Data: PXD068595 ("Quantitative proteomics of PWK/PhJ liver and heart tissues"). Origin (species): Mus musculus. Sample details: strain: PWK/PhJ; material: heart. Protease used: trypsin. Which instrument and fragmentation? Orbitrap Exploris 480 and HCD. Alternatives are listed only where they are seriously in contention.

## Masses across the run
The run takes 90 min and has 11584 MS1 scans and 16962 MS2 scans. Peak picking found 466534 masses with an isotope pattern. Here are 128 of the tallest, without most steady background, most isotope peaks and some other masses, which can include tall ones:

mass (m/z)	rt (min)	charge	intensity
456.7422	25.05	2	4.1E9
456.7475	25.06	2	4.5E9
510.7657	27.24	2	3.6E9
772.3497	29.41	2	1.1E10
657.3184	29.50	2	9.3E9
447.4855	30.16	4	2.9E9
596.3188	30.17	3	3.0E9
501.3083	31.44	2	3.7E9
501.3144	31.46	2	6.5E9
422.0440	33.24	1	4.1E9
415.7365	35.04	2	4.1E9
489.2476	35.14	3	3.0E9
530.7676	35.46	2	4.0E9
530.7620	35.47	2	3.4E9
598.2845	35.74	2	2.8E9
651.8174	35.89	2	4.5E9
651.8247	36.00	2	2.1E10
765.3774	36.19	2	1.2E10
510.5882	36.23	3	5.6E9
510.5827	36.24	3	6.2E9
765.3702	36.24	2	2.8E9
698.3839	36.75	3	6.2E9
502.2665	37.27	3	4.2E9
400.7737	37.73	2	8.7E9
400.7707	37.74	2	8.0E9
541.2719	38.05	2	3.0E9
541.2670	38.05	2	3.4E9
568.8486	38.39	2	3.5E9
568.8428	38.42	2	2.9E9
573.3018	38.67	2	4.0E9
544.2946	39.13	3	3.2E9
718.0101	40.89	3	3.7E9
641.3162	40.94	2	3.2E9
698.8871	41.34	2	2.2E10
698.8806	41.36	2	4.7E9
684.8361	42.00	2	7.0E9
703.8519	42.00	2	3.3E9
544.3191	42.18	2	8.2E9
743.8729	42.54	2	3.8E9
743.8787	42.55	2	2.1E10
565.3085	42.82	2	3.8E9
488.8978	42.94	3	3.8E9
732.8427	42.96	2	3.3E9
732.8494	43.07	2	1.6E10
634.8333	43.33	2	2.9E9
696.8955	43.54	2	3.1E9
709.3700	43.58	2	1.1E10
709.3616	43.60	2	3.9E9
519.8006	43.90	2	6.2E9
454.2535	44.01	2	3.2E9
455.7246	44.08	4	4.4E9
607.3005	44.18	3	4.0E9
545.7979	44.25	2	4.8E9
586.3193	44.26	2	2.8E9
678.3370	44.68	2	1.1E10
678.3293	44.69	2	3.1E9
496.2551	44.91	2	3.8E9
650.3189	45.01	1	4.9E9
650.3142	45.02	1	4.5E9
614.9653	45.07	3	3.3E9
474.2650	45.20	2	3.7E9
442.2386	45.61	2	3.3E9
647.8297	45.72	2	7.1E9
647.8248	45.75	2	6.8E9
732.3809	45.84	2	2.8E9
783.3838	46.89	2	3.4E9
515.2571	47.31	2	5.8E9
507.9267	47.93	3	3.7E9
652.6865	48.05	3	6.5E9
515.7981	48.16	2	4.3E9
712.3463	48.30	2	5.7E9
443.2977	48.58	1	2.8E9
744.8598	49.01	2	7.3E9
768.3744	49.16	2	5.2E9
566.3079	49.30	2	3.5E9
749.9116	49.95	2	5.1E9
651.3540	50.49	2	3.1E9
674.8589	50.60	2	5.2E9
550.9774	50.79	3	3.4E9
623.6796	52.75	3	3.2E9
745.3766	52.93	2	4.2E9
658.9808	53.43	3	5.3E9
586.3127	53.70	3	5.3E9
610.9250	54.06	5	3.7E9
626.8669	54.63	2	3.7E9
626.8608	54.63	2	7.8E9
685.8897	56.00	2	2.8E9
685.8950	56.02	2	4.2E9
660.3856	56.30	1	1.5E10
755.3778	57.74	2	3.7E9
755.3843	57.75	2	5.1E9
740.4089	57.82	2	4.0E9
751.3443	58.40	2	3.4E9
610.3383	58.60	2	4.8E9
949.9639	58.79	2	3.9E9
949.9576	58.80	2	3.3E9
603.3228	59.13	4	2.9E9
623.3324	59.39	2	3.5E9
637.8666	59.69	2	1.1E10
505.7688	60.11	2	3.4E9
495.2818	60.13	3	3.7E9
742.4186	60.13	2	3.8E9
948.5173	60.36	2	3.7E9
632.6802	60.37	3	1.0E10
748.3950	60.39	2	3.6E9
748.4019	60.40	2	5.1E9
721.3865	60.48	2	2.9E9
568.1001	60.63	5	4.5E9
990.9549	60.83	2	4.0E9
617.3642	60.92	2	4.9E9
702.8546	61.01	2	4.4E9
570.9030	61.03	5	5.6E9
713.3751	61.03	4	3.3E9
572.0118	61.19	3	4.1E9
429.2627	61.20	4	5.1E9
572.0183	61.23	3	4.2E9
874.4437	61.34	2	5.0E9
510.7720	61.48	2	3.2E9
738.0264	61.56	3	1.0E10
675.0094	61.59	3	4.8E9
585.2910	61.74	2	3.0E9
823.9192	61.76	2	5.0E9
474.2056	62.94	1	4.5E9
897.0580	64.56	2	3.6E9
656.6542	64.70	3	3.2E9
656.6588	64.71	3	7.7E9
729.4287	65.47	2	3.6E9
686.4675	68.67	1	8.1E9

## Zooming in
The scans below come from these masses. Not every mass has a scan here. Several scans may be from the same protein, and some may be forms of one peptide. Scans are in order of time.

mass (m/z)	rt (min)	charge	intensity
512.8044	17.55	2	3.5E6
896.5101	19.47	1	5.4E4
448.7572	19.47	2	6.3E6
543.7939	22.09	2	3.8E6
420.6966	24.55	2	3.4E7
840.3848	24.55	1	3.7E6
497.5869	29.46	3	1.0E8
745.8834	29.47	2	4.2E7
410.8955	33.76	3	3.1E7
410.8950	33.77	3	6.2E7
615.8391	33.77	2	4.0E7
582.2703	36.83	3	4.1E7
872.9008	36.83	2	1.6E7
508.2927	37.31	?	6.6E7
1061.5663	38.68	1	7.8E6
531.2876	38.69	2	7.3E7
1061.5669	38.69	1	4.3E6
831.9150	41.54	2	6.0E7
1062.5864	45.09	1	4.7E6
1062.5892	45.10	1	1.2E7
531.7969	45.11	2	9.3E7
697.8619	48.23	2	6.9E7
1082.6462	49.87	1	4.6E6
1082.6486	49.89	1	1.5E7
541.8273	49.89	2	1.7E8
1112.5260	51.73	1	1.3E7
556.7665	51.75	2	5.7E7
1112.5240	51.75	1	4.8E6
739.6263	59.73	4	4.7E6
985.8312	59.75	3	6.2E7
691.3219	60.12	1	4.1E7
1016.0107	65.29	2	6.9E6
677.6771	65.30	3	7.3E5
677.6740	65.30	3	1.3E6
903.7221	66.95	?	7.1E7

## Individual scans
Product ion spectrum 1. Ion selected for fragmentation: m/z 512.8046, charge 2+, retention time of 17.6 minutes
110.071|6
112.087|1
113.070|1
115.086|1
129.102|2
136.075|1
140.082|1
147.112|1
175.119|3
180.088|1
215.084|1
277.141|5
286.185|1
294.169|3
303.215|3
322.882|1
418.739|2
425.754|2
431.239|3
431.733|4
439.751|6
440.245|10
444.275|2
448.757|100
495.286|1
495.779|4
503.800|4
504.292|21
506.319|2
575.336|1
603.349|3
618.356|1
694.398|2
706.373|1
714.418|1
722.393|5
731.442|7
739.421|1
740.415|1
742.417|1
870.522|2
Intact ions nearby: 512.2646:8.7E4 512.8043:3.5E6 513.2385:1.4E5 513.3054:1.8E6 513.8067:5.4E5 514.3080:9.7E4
Interpreted peaks: 504.292 is parent-NH3^2, 731.442 is y6, 110.071 is H immonium, 439.751 is b7^2, 722.393 is b6, 277.141 is b2-NH3, 503.800 is parent-H2O^2, 294.169 is b2, 431.239 is b7-NH3^2, 303.215 is y2, 129.102 is y1-H2O, 870.522 is y7-NH3, 694.398 is a6, 444.275 is y7^2, 506.319 is b4, 618.356 is y5, 286.185 is y2-NH3, 714.418 is y6-NH3, 147.112 is y1, 112.087 is R-NH3 immonium, 575.336 is b5-H2O
Sequence: HRLVSERK
ID confidence: firm, 99%

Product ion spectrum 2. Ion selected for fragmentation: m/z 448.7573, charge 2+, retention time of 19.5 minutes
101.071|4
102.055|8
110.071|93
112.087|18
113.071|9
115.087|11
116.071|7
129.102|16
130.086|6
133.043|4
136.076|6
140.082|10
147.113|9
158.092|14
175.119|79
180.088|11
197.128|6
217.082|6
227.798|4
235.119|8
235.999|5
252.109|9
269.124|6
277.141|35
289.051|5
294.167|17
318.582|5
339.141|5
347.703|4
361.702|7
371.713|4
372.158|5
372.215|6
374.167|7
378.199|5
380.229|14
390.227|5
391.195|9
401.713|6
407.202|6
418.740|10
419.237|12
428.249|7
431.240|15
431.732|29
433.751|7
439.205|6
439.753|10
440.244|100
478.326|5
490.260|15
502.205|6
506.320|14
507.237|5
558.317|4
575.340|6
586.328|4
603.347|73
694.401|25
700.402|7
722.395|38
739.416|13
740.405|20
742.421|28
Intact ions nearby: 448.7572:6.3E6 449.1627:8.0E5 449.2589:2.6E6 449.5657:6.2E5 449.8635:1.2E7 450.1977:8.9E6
Relative to scan 1, the neutral mass is about 128.09 Da lighter. The peaks in common include scan 1's b2, b4 and b6. Moved by the same mass, divided by the ion's charge: scan 1's y2 to 175.119 (y1 here), y5 to 490.260 (y4 here), y6 to 603.347 (y5 here), y7^2 to 380.229 (y6^2 here).
Interpreted peaks: 440.244 is parent-NH3^2, 110.071 is H immonium, 175.119 is y1, 603.347 is y5, 722.395 is b6, 277.141 is b2-NH3, 742.421 is y6-NH3, 694.401 is a6, 112.087 is R-NH3 immonium, 294.167 is b2, 490.260 is y4, 380.229 is y6^2, 506.320 is b4, 158.092 is y1-NH3, 439.753 is parent-H2O^2, 391.195 is y3, 102.055 is E immonium, 374.167 is y3-NH3, 361.702 is b6^2, 575.340 is b5-H2O, 217.082 is internal SE, 390.227 is b3-NH3, 478.326 is a4, 371.713 is y6-NH3^2
Sequence: HRLVSER
ID confidence: firm, 98%

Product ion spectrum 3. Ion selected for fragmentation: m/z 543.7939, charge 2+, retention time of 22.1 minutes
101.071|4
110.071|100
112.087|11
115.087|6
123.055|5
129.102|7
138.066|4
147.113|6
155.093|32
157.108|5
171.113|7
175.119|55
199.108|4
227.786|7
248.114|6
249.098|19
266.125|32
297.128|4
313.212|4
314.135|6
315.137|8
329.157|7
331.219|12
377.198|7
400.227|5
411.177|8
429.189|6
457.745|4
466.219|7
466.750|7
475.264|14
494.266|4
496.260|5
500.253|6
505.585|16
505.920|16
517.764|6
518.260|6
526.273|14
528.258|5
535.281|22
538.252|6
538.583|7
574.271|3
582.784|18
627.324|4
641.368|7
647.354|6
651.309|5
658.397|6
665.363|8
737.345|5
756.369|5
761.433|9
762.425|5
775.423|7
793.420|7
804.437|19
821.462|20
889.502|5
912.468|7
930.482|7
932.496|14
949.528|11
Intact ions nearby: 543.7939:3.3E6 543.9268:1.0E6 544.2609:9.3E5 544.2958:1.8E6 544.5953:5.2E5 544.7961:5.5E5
Interpreted peaks: 110.071 is H immonium, 175.119 is y1, 266.125 is b2, 535.281 is parent-NH3^2, 821.462 is y6, 804.437 is y6-NH3, 249.098 is b2-NH3, 475.264 is y7^2, 932.496 is y7-NH3, 331.219 is y2, 112.087 is R-NH3 immonium, 949.528 is y7, 411.177 is b3-H2O, 912.468 is b7, 466.750 is y7-NH3^2, 641.368 is y5-NH3, 658.397 is y5, 429.189 is b3, 248.114 is b2-H2O, 528.258 is b4, 157.108 is y1-H2O, 756.369 is b6, 313.212 is y2-H2O, 101.071 is Q immonium, 627.324 is b5
Sequence: HQYVVERR
ID confidence: firm, 99%

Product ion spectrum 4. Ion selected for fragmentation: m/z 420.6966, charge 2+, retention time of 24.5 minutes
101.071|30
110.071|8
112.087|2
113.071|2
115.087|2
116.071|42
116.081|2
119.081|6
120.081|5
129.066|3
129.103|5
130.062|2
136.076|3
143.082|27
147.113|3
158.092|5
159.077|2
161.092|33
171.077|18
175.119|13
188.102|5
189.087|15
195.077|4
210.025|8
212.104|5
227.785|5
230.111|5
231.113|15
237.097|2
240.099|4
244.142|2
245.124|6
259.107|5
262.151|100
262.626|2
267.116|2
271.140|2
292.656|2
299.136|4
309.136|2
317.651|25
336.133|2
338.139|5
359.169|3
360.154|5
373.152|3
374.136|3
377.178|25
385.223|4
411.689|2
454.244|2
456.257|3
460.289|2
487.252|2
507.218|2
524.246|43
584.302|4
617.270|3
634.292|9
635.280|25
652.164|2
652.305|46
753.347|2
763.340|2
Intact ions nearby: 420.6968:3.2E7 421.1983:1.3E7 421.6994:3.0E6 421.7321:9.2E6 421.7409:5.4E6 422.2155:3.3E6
Interpreted peaks: 262.151 is y2, 652.305 is y5, 524.246 is y4, 161.092 is a2, 101.071 is Q immonium, 377.178 is y3, 635.280 is y5-NH3, 317.651 is y5-H2O^2, 171.077 is b2-H2O, 189.087 is b2, 175.119 is y1, 634.292 is y5-H2O, 245.124 is y2-NH3, 120.081 is F immonium, 158.092 is y1-NH3, 360.154 is y3-NH3, 299.136 is b3-H2O, 359.169 is y3-H2O, 112.087 is R-NH3 immonium, 244.142 is y2-H2O, 262.626 is y4^2, 753.347 is y6, 507.218 is y4-NH3, 411.689 is parent-H2O^2
Sequence: STQFDSR
ID confidence: firm, 99%

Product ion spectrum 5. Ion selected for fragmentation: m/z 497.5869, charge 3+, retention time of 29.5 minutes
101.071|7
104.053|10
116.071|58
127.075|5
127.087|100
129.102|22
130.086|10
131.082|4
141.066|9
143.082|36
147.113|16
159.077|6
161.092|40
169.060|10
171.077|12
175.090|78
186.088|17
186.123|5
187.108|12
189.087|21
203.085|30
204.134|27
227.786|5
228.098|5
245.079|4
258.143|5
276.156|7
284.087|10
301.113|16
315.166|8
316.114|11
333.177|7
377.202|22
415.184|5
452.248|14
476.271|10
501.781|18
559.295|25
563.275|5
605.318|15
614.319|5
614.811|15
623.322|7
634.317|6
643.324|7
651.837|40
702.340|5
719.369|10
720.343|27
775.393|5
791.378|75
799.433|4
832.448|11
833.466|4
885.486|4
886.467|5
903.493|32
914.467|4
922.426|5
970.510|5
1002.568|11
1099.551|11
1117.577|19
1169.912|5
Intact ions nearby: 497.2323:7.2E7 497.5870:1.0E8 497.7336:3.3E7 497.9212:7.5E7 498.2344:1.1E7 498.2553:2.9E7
Interpreted peaks: 161.092 is a2, 651.837 is y12^2, 903.493 is y8, 204.134 is y2, 559.295 is y10^2, 129.102 is y1-H2O, 189.087 is b2, 1117.577 is y10, 501.781 is y9^2, 301.113 is internal GQD, 147.113 is y1, 614.811 is y11-NH3^2, 452.248 is y8^2, 187.108 is y2-NH3, 171.077 is b2-H2O, 316.114 is internal EEG, 1002.568 is y9, 832.448 is y7, 719.369 is y6, 130.086 is y1-NH3, 315.166 is y3-H2O, 623.322 is y11^2, 333.177 is y3, 101.071 is Q immonium, 643.324 is y12-NH3^2, 228.098 is b3-H2O, 614.319 is y11-H2O^2, 702.340 is y6-NH3, 186.123 is y2-H2O, 886.467 is y8-NH3, 885.486 is y8-H2O
Sequence: STGQDVALRTEEGK
ID confidence: firm, 99%
Apparently also in the isolation window: AMADEVTEK [z=2] - 203.085 is b2, 276.156 is y2, 377.202 is y3, 476.271 is y4, 605.318 is y5, 720.343 is y6, 791.378 is y7

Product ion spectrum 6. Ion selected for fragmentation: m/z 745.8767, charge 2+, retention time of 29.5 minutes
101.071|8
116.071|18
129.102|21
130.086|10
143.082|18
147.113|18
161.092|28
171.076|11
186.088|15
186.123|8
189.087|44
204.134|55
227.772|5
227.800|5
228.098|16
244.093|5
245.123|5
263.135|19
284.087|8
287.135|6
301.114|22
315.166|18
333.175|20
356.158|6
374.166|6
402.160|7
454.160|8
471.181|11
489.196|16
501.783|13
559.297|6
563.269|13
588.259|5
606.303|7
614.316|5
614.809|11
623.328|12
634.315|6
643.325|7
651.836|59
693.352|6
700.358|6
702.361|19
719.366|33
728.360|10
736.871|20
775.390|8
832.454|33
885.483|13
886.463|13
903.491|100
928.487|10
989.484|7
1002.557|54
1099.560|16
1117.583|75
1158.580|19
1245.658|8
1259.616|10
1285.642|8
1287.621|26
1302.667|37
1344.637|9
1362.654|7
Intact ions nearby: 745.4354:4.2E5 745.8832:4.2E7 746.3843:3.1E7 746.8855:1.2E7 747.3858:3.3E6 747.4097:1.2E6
The same neutral mass as scan 5, in a different charge state and at about the same time. Recurring here: scan 5's y7, y8, y9, y9^2, y10, y10^2, y11^2 and y12^2.
Interpreted peaks: 903.491 is y8, 1117.583 is y10, 651.836 is y12^2, 204.134 is y2, 1002.557 is y9, 189.087 is b2, 1302.667 is y12, 719.366 is y6, 832.454 is y7, 161.092 is a2, 1287.621 is b12, 301.114 is internal GQD, 129.102 is y1-H2O, 333.175 is y3, 736.871 is parent-H2O^2, 702.361 is y13^2, 1158.580 is b11, 315.166 is y3-H2O, 147.113 is y1, 489.196 is b5, 228.098 is b3-H2O, 186.088 is internal GQ, 501.783 is y9^2, 886.463 is y8-NH3, 563.269 is y5, 885.483 is y8-H2O, 623.328 is y11^2, 471.181 is b5-H2O, 171.076 is b2-H2O, 614.809 is y11-NH3^2, 130.086 is y1-NH3, 1259.616 is a12, 928.487 is b9, 1344.637 is b13, 101.071 is Q immonium, 1245.658 is y11, 1285.642 is y12-NH3, 186.123 is y2-H2O, 643.325 is y12-NH3^2, 402.160 is internal TGQD, 559.297 is y10^2, 287.135 is internal TGQ, 374.166 is b4, 356.158 is b4-H2O, 693.352 is y13-H2O^2, 244.093 is internal QD, 614.316 is y11-H2O^2, 588.259 is b6
Sequence: STGQDVALRTEEGK
ID confidence: firm, 99%

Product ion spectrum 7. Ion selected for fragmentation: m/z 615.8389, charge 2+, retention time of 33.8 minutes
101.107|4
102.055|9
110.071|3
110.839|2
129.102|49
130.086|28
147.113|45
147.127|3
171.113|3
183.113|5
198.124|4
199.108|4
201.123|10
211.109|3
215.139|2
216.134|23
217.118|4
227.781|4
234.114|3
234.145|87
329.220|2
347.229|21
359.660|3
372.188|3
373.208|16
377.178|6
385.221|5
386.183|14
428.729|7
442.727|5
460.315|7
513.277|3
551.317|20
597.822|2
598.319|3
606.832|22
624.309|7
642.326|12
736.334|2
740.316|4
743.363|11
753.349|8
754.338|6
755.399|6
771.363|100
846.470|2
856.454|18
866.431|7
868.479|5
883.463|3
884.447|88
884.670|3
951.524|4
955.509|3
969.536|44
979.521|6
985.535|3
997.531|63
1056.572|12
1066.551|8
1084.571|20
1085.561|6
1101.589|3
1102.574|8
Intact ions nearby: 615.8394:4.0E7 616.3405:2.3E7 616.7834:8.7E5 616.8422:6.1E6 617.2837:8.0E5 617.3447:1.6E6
Interpreted peaks: 771.363 is b6, 884.447 is b7, 234.145 is y2, 997.531 is b8, 129.102 is y1-H2O, 147.113 is y1, 969.536 is a8, 130.086 is y1-NH3, 216.134 is y2-H2O, 606.832 is parent-H2O^2, 347.229 is y3, 551.317 is y9^2, 1084.571 is b9, 856.454 is a7, 386.183 is b6^2, 1056.572 is a9, 642.326 is b5, 743.363 is a6, 201.123 is a2, 102.055 is a1, 1066.551 is b9-H2O, 753.349 is b6-H2O, 460.315 is y4, 624.309 is b5-H2O, 866.431 is b7-H2O, 979.521 is b8-H2O, 377.178 is b6-H2O^2, 754.338 is b6-NH3, 442.727 is b7^2, 385.221 is b3, 101.107 is K immonium, 217.118 is y2-NH3, 513.277 is internal VREQ, 211.109 is b2-H2O, 985.535 is y8-NH3, 329.220 is y3-H2O
Sequence: EVREQELLSK
ID confidence: firm, 99%

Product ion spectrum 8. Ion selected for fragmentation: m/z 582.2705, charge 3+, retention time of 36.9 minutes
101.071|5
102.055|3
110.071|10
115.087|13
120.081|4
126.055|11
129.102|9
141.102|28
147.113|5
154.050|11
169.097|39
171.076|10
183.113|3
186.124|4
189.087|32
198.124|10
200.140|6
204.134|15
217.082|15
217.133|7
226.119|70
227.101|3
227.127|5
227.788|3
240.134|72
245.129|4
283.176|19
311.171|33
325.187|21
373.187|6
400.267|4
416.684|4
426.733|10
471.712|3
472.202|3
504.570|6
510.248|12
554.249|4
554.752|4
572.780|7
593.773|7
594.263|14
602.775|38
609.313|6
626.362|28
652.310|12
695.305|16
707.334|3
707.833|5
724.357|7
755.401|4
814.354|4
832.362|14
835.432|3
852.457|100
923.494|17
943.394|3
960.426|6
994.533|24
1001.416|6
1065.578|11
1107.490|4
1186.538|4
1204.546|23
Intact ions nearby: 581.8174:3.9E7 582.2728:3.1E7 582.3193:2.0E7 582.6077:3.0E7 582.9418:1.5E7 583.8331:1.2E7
Interpreted peaks: 602.775 is y10^2, 189.087 is a2, 1204.546 is y10, 325.187 is internal PQV, 695.305 is y6, 217.082 is b2, 204.134 is y2, 832.362 is y7, 594.263 is y5, 652.310 is y11^2, 510.248 is y13^3, 110.071 is H immonium, 129.102 is y1-H2O, 593.773 is y10-H2O^2, 373.187 is internal PFQ, 960.426 is y8, 707.833 is y12-NH3^2, 101.071 is Q immonium, 147.113 is y1, 416.684 is y7^2, 186.124 is y2-H2O, 1107.490 is y9, 814.354 is y7-H2O, 554.752 is y9^2 isotope, 554.249 is y9^2, 120.081 is F immonium, 1186.538 is y10-H2O, 943.394 is y8-NH3, 471.712 is y8-H2O^2, 102.055 is E immonium, 707.334 is y12-H2O^2, 472.202 is y8-NH3^2
Sequence: SEPQVPFQHTC[+57.0215]TEGK
ID confidence: firm, 99%

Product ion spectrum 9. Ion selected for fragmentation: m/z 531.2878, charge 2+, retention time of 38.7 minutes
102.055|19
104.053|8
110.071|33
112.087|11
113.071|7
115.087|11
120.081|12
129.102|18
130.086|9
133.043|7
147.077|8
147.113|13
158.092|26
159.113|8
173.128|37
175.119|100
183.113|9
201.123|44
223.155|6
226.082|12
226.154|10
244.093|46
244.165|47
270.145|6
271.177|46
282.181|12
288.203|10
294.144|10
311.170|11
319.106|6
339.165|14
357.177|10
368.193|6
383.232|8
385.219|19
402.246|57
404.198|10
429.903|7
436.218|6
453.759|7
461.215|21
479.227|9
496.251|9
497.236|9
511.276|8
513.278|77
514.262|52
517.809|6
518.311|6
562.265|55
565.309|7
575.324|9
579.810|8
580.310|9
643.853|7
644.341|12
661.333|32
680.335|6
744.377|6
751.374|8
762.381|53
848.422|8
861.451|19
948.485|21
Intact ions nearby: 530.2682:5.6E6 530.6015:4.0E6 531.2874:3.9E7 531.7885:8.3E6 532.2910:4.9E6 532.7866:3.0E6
Interpreted peaks: 562.265 is y5, 762.381 is y7, 244.165 is y2, 201.123 is b2, 173.128 is a2, 661.333 is y6, 461.215 is y4, 948.485 is y9, 861.451 is y8, 129.102 is y1-H2O, 147.113 is y1, 282.181 is b3-H2O, 404.198 is y3, 226.154 is y2-H2O, 183.113 is b2-H2O, 130.086 is y1-NH3, 383.232 is b4-H2O, 133.043 is C(cam) immonium, 744.377 is y7-H2O, 319.106 is internal TGC[+57.0215]
Sequence: LSVTVTGC[+57.0215]PK
ID confidence: firm, 99%

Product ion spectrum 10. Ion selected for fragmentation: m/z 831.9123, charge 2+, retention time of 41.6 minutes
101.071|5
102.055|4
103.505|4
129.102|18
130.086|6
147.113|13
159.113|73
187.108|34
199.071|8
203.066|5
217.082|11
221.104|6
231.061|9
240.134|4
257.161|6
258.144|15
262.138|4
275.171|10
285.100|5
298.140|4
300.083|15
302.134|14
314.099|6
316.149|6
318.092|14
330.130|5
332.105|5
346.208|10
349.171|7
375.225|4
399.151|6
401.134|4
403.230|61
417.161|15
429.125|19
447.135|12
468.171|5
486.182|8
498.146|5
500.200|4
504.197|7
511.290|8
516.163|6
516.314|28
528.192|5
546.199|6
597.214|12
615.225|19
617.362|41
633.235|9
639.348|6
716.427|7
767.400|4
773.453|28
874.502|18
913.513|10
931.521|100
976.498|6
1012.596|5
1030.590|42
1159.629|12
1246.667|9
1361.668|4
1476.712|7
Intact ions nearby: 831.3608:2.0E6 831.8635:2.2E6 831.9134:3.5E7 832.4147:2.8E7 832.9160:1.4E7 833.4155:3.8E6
Interpreted peaks: 931.521 is y10, 159.113 is a2, 403.230 is y4, 1030.590 is y11, 617.362 is y6, 187.108 is b2, 773.453 is y8, 516.314 is y5, 615.225 is b6-H2O, 129.102 is y1-H2O, 874.502 is y9, 258.144 is y2-NH3, 300.083 is internal DDS-H2O, 417.161 is b4, 318.092 is internal DDS, 302.134 is b3, 147.113 is y1, 1159.629 is y12, 447.135 is internal DDSE, 217.082 is internal SE, 346.208 is y3, 913.513 is y10-H2O, 275.171 is y2, 1246.667 is y13, 633.235 is b6, 231.061 is internal DD, 486.182 is b5-H2O, 199.071 is internal SE-H2O, 716.427 is y7, 1476.712 is y15, 504.197 is b5, 130.086 is y1-NH3, 399.151 is b4-H2O, 257.161 is y2-H2O, 316.149 is internal SEV, 101.071 is Q immonium, 203.066 is internal DS, 330.130 is internal VDD, 102.055 is E immonium, 298.140 is internal SEV-H2O
Sequence: SVDDSEVGTGVTIGAQK
ID confidence: firm, 99%

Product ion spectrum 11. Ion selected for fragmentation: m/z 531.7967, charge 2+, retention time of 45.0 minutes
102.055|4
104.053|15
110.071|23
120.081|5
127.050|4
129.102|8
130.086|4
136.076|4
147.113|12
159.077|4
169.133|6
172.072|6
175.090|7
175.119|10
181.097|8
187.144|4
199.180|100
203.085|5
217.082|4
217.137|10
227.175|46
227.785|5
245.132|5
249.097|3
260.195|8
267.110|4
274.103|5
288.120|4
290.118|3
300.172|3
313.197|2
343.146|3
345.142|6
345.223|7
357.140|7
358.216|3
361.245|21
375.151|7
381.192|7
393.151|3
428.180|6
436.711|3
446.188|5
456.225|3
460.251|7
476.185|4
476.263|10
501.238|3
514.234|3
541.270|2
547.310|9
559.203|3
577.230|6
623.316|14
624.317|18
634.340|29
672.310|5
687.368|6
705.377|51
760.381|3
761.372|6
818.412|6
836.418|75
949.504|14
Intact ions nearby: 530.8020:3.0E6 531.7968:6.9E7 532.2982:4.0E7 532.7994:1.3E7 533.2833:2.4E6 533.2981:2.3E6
Interpreted peaks: 199.180 is a2, 836.418 is y8, 705.377 is y7, 227.175 is b2, 634.340 is y6, 361.245 is y3, 104.053 is M immonium, 949.504 is y9, 147.113 is y1, 217.137 is internal LM-CO, 547.310 is y5, 260.195 is y2, 129.102 is y1-H2O, 175.090 is internal MA-CO, 375.151 is internal SADT, 818.412 is y8-H2O, 687.368 is y7-H2O, 345.142 is internal ASAD, 274.103 is internal SAD, 203.085 is internal MA, 245.132 is internal LM, 288.120 is internal ADT, 159.077 is internal AS, 217.082 is internal DT, 130.086 is y1-NH3, 290.118 is internal MAS, 358.216 is b3
Sequence: ILMASADTLK
ID confidence: firm, 99%

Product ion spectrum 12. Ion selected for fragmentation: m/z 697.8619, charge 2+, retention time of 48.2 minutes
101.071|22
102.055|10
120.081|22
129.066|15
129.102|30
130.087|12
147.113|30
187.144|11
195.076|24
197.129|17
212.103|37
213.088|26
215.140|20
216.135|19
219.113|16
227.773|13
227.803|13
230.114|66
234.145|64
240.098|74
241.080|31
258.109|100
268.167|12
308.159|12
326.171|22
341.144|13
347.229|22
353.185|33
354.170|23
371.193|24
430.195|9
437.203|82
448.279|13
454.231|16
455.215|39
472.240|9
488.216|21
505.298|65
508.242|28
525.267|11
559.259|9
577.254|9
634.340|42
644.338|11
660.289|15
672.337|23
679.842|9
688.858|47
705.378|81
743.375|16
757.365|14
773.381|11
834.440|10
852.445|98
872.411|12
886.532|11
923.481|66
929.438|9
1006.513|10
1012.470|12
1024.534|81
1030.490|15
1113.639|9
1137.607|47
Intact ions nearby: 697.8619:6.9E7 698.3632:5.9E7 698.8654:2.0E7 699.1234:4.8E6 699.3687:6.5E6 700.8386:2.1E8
Interpreted peaks: 258.109 is b2, 852.445 is y8, 1024.534 is y10, 705.378 is y7, 240.098 is b2-H2O, 230.114 is a2, 923.481 is y9, 505.298 is y5, 234.145 is y2, 688.858 is parent-H2O^2, 1137.607 is y11, 634.340 is y6, 455.215 is b4-NH3, 353.185 is b3-H2O, 241.080 is b2-NH3, 129.102 is y1-H2O, 147.113 is y1, 371.193 is b3, 672.337 is b6-H2O, 354.170 is b3-NH3, 347.229 is y3, 101.071 is a1, 120.081 is F immonium, 215.140 is internal IT, 216.135 is y2-H2O, 197.129 is internal IT-H2O, 743.375 is b7-H2O, 219.113 is internal AF, 454.231 is b4-H2O, 1030.490 is b10-H2O, 448.279 is y4, 130.087 is y1-NH3, 872.411 is b8-H2O, 525.267 is b5-H2O, 187.144 is internal IT-CO, 1006.513 is y10-H2O, 834.440 is y8-H2O, 102.055 is E immonium, 472.240 is b4, 929.438 is b9-H2O
Sequence: QEITAFAEGTISK
ID confidence: firm, 99%

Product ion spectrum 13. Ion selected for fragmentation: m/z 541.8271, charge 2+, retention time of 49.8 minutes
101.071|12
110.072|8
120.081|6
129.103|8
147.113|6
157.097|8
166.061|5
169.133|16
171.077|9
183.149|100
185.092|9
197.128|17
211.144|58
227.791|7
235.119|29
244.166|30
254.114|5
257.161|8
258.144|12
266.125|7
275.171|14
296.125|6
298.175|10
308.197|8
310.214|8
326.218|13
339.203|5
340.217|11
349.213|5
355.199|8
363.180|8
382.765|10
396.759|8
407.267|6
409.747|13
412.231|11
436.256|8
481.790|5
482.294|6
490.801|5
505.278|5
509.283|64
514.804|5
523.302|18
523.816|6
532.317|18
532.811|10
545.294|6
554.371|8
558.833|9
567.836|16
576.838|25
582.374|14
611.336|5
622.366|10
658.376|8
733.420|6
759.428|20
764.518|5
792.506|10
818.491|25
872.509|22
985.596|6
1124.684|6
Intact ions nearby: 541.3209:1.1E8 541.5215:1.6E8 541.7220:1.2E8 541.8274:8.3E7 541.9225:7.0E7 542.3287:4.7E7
Interpreted peaks: 183.149 is a2, 211.144 is b2, 244.166 is y2, 872.509 is y8, 759.428 is y7, 129.103 is y1-H2O, 658.376 is y6, 355.199 is y3-H2O, 147.113 is y1, 407.267 is b4-H2O, 985.596 is y9, 545.294 is y5
Sequence: PLITLTAEPK
ID confidence: firm, 99%

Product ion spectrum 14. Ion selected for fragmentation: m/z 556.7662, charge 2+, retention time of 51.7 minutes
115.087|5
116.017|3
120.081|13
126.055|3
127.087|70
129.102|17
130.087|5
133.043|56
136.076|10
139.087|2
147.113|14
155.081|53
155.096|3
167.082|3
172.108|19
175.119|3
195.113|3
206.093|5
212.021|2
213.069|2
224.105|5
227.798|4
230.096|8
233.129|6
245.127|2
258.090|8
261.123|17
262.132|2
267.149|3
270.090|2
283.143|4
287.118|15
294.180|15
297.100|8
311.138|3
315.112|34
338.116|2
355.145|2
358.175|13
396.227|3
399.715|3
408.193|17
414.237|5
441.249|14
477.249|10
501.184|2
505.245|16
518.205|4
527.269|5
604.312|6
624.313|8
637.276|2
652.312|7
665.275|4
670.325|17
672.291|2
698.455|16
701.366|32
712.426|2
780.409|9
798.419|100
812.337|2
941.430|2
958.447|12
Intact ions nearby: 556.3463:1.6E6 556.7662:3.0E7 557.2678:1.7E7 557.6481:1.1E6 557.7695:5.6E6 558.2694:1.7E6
Interpreted peaks: 798.419 is y6, 127.087 is a2, 133.043 is C(cam) immonium, 155.081 is b2, 315.112 is b3, 701.366 is y5, 261.123 is internal PY, 408.193 is internal PYF, 129.102 is y1-H2O, 505.245 is internal PPYF, 287.118 is a3, 294.180 is y2, 441.249 is y3, 147.113 is y1, 358.175 is internal PPY, 120.081 is F immonium, 958.447 is y7, 136.076 is Y immonium, 230.096 is internal PC[+57.0215]-CO, 258.090 is internal PC[+57.0215], 297.100 is b3-H2O, 652.312 is internal PPYFF, 233.129 is internal PY-CO, 604.312 is y4, 130.087 is y1-NH3, 283.143 is internal YF-CO, 518.205 is internal C[+57.0215]PPY, 195.113 is internal PP, 311.138 is internal YF, 399.715 is y6^2, 941.430 is y7-NH3, 355.145 is internal PC[+57.0215]P
Sequence: GPC[+57.0215]PPYFFK
ID confidence: firm, 99%

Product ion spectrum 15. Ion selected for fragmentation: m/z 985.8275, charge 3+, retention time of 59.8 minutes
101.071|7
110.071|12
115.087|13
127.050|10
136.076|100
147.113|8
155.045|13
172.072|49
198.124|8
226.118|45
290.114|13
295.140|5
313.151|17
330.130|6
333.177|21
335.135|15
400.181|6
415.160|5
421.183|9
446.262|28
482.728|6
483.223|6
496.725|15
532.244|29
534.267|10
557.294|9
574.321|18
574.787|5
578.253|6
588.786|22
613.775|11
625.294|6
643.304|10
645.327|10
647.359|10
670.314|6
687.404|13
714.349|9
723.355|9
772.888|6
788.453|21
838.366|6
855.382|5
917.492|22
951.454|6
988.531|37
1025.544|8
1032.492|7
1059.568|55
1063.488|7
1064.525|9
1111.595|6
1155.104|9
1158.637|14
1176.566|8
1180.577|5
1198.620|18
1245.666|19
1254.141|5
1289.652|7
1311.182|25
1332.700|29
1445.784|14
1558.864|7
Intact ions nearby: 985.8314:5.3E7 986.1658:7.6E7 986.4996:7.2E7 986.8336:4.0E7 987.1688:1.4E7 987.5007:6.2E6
Interpreted peaks: 136.076 is Y immonium, 1059.568 is y10, 172.072 is b2, 226.118 is internal PQ, 988.531 is y9, 1332.700 is y13, 446.262 is y4, 1311.182 is y26^2, 917.492 is y8, 788.453 is y7, 333.177 is y3, 1245.666 is y12, 574.321 is y5, 1198.620 is y24^2, 313.151 is internal PQS, 335.135 is b3, 1158.637 is y11, 1445.784 is y14, 687.404 is y6, 155.045 is b2-NH3, 110.071 is H immonium, 534.267 is internal PDHAL, 557.294 is y5-NH3, 1155.104 is y23^2, 421.183 is internal APDH, 1025.544 is y20^2, 147.113 is y1, 198.124 is internal PQ-CO, 1558.864 is y15, 101.071 is Q immonium, 400.181 is internal PQSS, 1111.595 is y22^2, 1254.141 is y25-NH3^2, 295.140 is internal PQS-H2O, 415.160 is b4-NH3
Sequence: GNYPQSSTAAPDHALLSSVAAETLQLGEK
ID confidence: firm, 99%

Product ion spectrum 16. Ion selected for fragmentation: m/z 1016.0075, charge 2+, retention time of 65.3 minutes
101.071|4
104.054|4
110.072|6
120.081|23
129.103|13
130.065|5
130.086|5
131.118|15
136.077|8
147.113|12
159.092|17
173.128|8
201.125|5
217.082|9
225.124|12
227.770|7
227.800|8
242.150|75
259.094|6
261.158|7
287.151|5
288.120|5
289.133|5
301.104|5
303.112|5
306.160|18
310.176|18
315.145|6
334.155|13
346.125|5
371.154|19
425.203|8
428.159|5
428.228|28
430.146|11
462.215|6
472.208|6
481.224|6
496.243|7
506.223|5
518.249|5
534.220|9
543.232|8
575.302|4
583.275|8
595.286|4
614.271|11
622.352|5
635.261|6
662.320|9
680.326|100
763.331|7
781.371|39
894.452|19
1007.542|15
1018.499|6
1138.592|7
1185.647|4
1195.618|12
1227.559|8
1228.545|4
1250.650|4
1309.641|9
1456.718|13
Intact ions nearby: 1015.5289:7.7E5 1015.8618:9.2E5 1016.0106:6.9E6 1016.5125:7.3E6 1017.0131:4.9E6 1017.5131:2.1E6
Interpreted peaks: 680.326 is y6, 242.150 is b2, 781.371 is y7, 428.228 is b3, 120.081 is F immonium, 894.452 is y8, 371.154 is internal PSAD, 310.176 is y2, 306.160 is internal WF-CO, 159.092 is W immonium, 1007.542 is y9, 129.103 is y1-H2O, 1456.718 is y13, 334.155 is internal WF, 225.124 is b2-NH3, 1195.618 is y11, 147.113 is y1, 534.220 is internal PSADY, 1309.641 is y12, 662.320 is y6-H2O, 425.203 is y3, 583.275 is y5, 136.077 is Y immonium, 1138.592 is y10, 496.243 is y4, 462.215 is internal QWF, 315.145 is internal QW, 481.224 is internal WFF, 287.151 is internal QW-CO, 130.086 is y1-NH3, 303.112 is internal NGM, 104.054 is M immonium, 1250.650 is b10, 575.302 is b4, 101.071 is Q immonium
Sequence: IQWFFNGMLLTPSADYK
ID confidence: firm, 99%

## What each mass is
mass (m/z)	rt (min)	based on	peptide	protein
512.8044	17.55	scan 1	HRLVSERK	Ttn
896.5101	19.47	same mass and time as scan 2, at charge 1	HRLVSER	Ttn
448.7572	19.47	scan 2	HRLVSER	Ttn
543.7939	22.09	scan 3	HQYVVERR	Ttn
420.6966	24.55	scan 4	STQFDSR	Ttn
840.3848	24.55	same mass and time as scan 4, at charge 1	STQFDSR	Ttn
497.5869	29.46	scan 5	STGQDVALRTEEGK	Ttn
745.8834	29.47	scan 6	STGQDVALRTEEGK	Ttn
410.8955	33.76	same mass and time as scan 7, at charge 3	EVREQELLSK	Ttn
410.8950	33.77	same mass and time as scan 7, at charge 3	EVREQELLSK	Ttn
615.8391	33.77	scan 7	EVREQELLSK	Ttn
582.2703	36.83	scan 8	SEPQVPFQHTC[+57.0215]TEGK	Ttn
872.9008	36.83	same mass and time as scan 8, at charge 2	SEPQVPFQHTC[+57.0215]TEGK	Ttn
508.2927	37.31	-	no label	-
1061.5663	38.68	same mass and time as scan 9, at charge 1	LSVTVTGC[+57.0215]PK	Ttn
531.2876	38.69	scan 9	LSVTVTGC[+57.0215]PK	Ttn
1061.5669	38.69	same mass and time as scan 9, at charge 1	LSVTVTGC[+57.0215]PK	Ttn
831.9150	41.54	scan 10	SVDDSEVGTGVTIGAQK	Ttn
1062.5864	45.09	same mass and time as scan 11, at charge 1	ILMASADTLK	Ttn
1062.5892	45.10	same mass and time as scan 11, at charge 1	ILMASADTLK	Ttn
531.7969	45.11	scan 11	ILMASADTLK	Ttn
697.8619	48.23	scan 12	QEITAFAEGTISK	Ttn
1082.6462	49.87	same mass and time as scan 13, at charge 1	PLITLTAEPK	Ttn
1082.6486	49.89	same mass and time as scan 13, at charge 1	PLITLTAEPK	Ttn
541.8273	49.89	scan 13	PLITLTAEPK	Ttn
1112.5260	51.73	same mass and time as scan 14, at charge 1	GPC[+57.0215]PPYFFK	Ttn
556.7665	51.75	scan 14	GPC[+57.0215]PPYFFK	Ttn
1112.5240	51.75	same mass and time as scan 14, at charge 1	GPC[+57.0215]PPYFFK	Ttn
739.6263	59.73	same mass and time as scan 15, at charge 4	GNYPQSSTAAPDHALLSSVAAETLQLGEK	Ttn
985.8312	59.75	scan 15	GNYPQSSTAAPDHALLSSVAAETLQLGEK	Ttn
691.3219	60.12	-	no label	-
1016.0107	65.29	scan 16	IQWFFNGMLLTPSADYK	Ttn
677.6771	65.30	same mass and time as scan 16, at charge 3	IQWFFNGMLLTPSADYK	Ttn
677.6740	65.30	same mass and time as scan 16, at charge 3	IQWFFNGMLLTPSADYK	Ttn
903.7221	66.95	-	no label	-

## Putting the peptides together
- Scans 1, 2, 3, 4, 5, 6, 7, 8, 9, 10, 11, 12, 13, 14, 15 and 16: 15 peptides of Titin (Ttn, A2ASS6). These scans cover residues 2846-2853, 3200-3207, 3497-3503, 3528-3537, 3540-3556, 3621-3629, 3756-3768, 3784-3800, 3876-3914, 3952-3990 and 4035-4044 of its 35213 residues.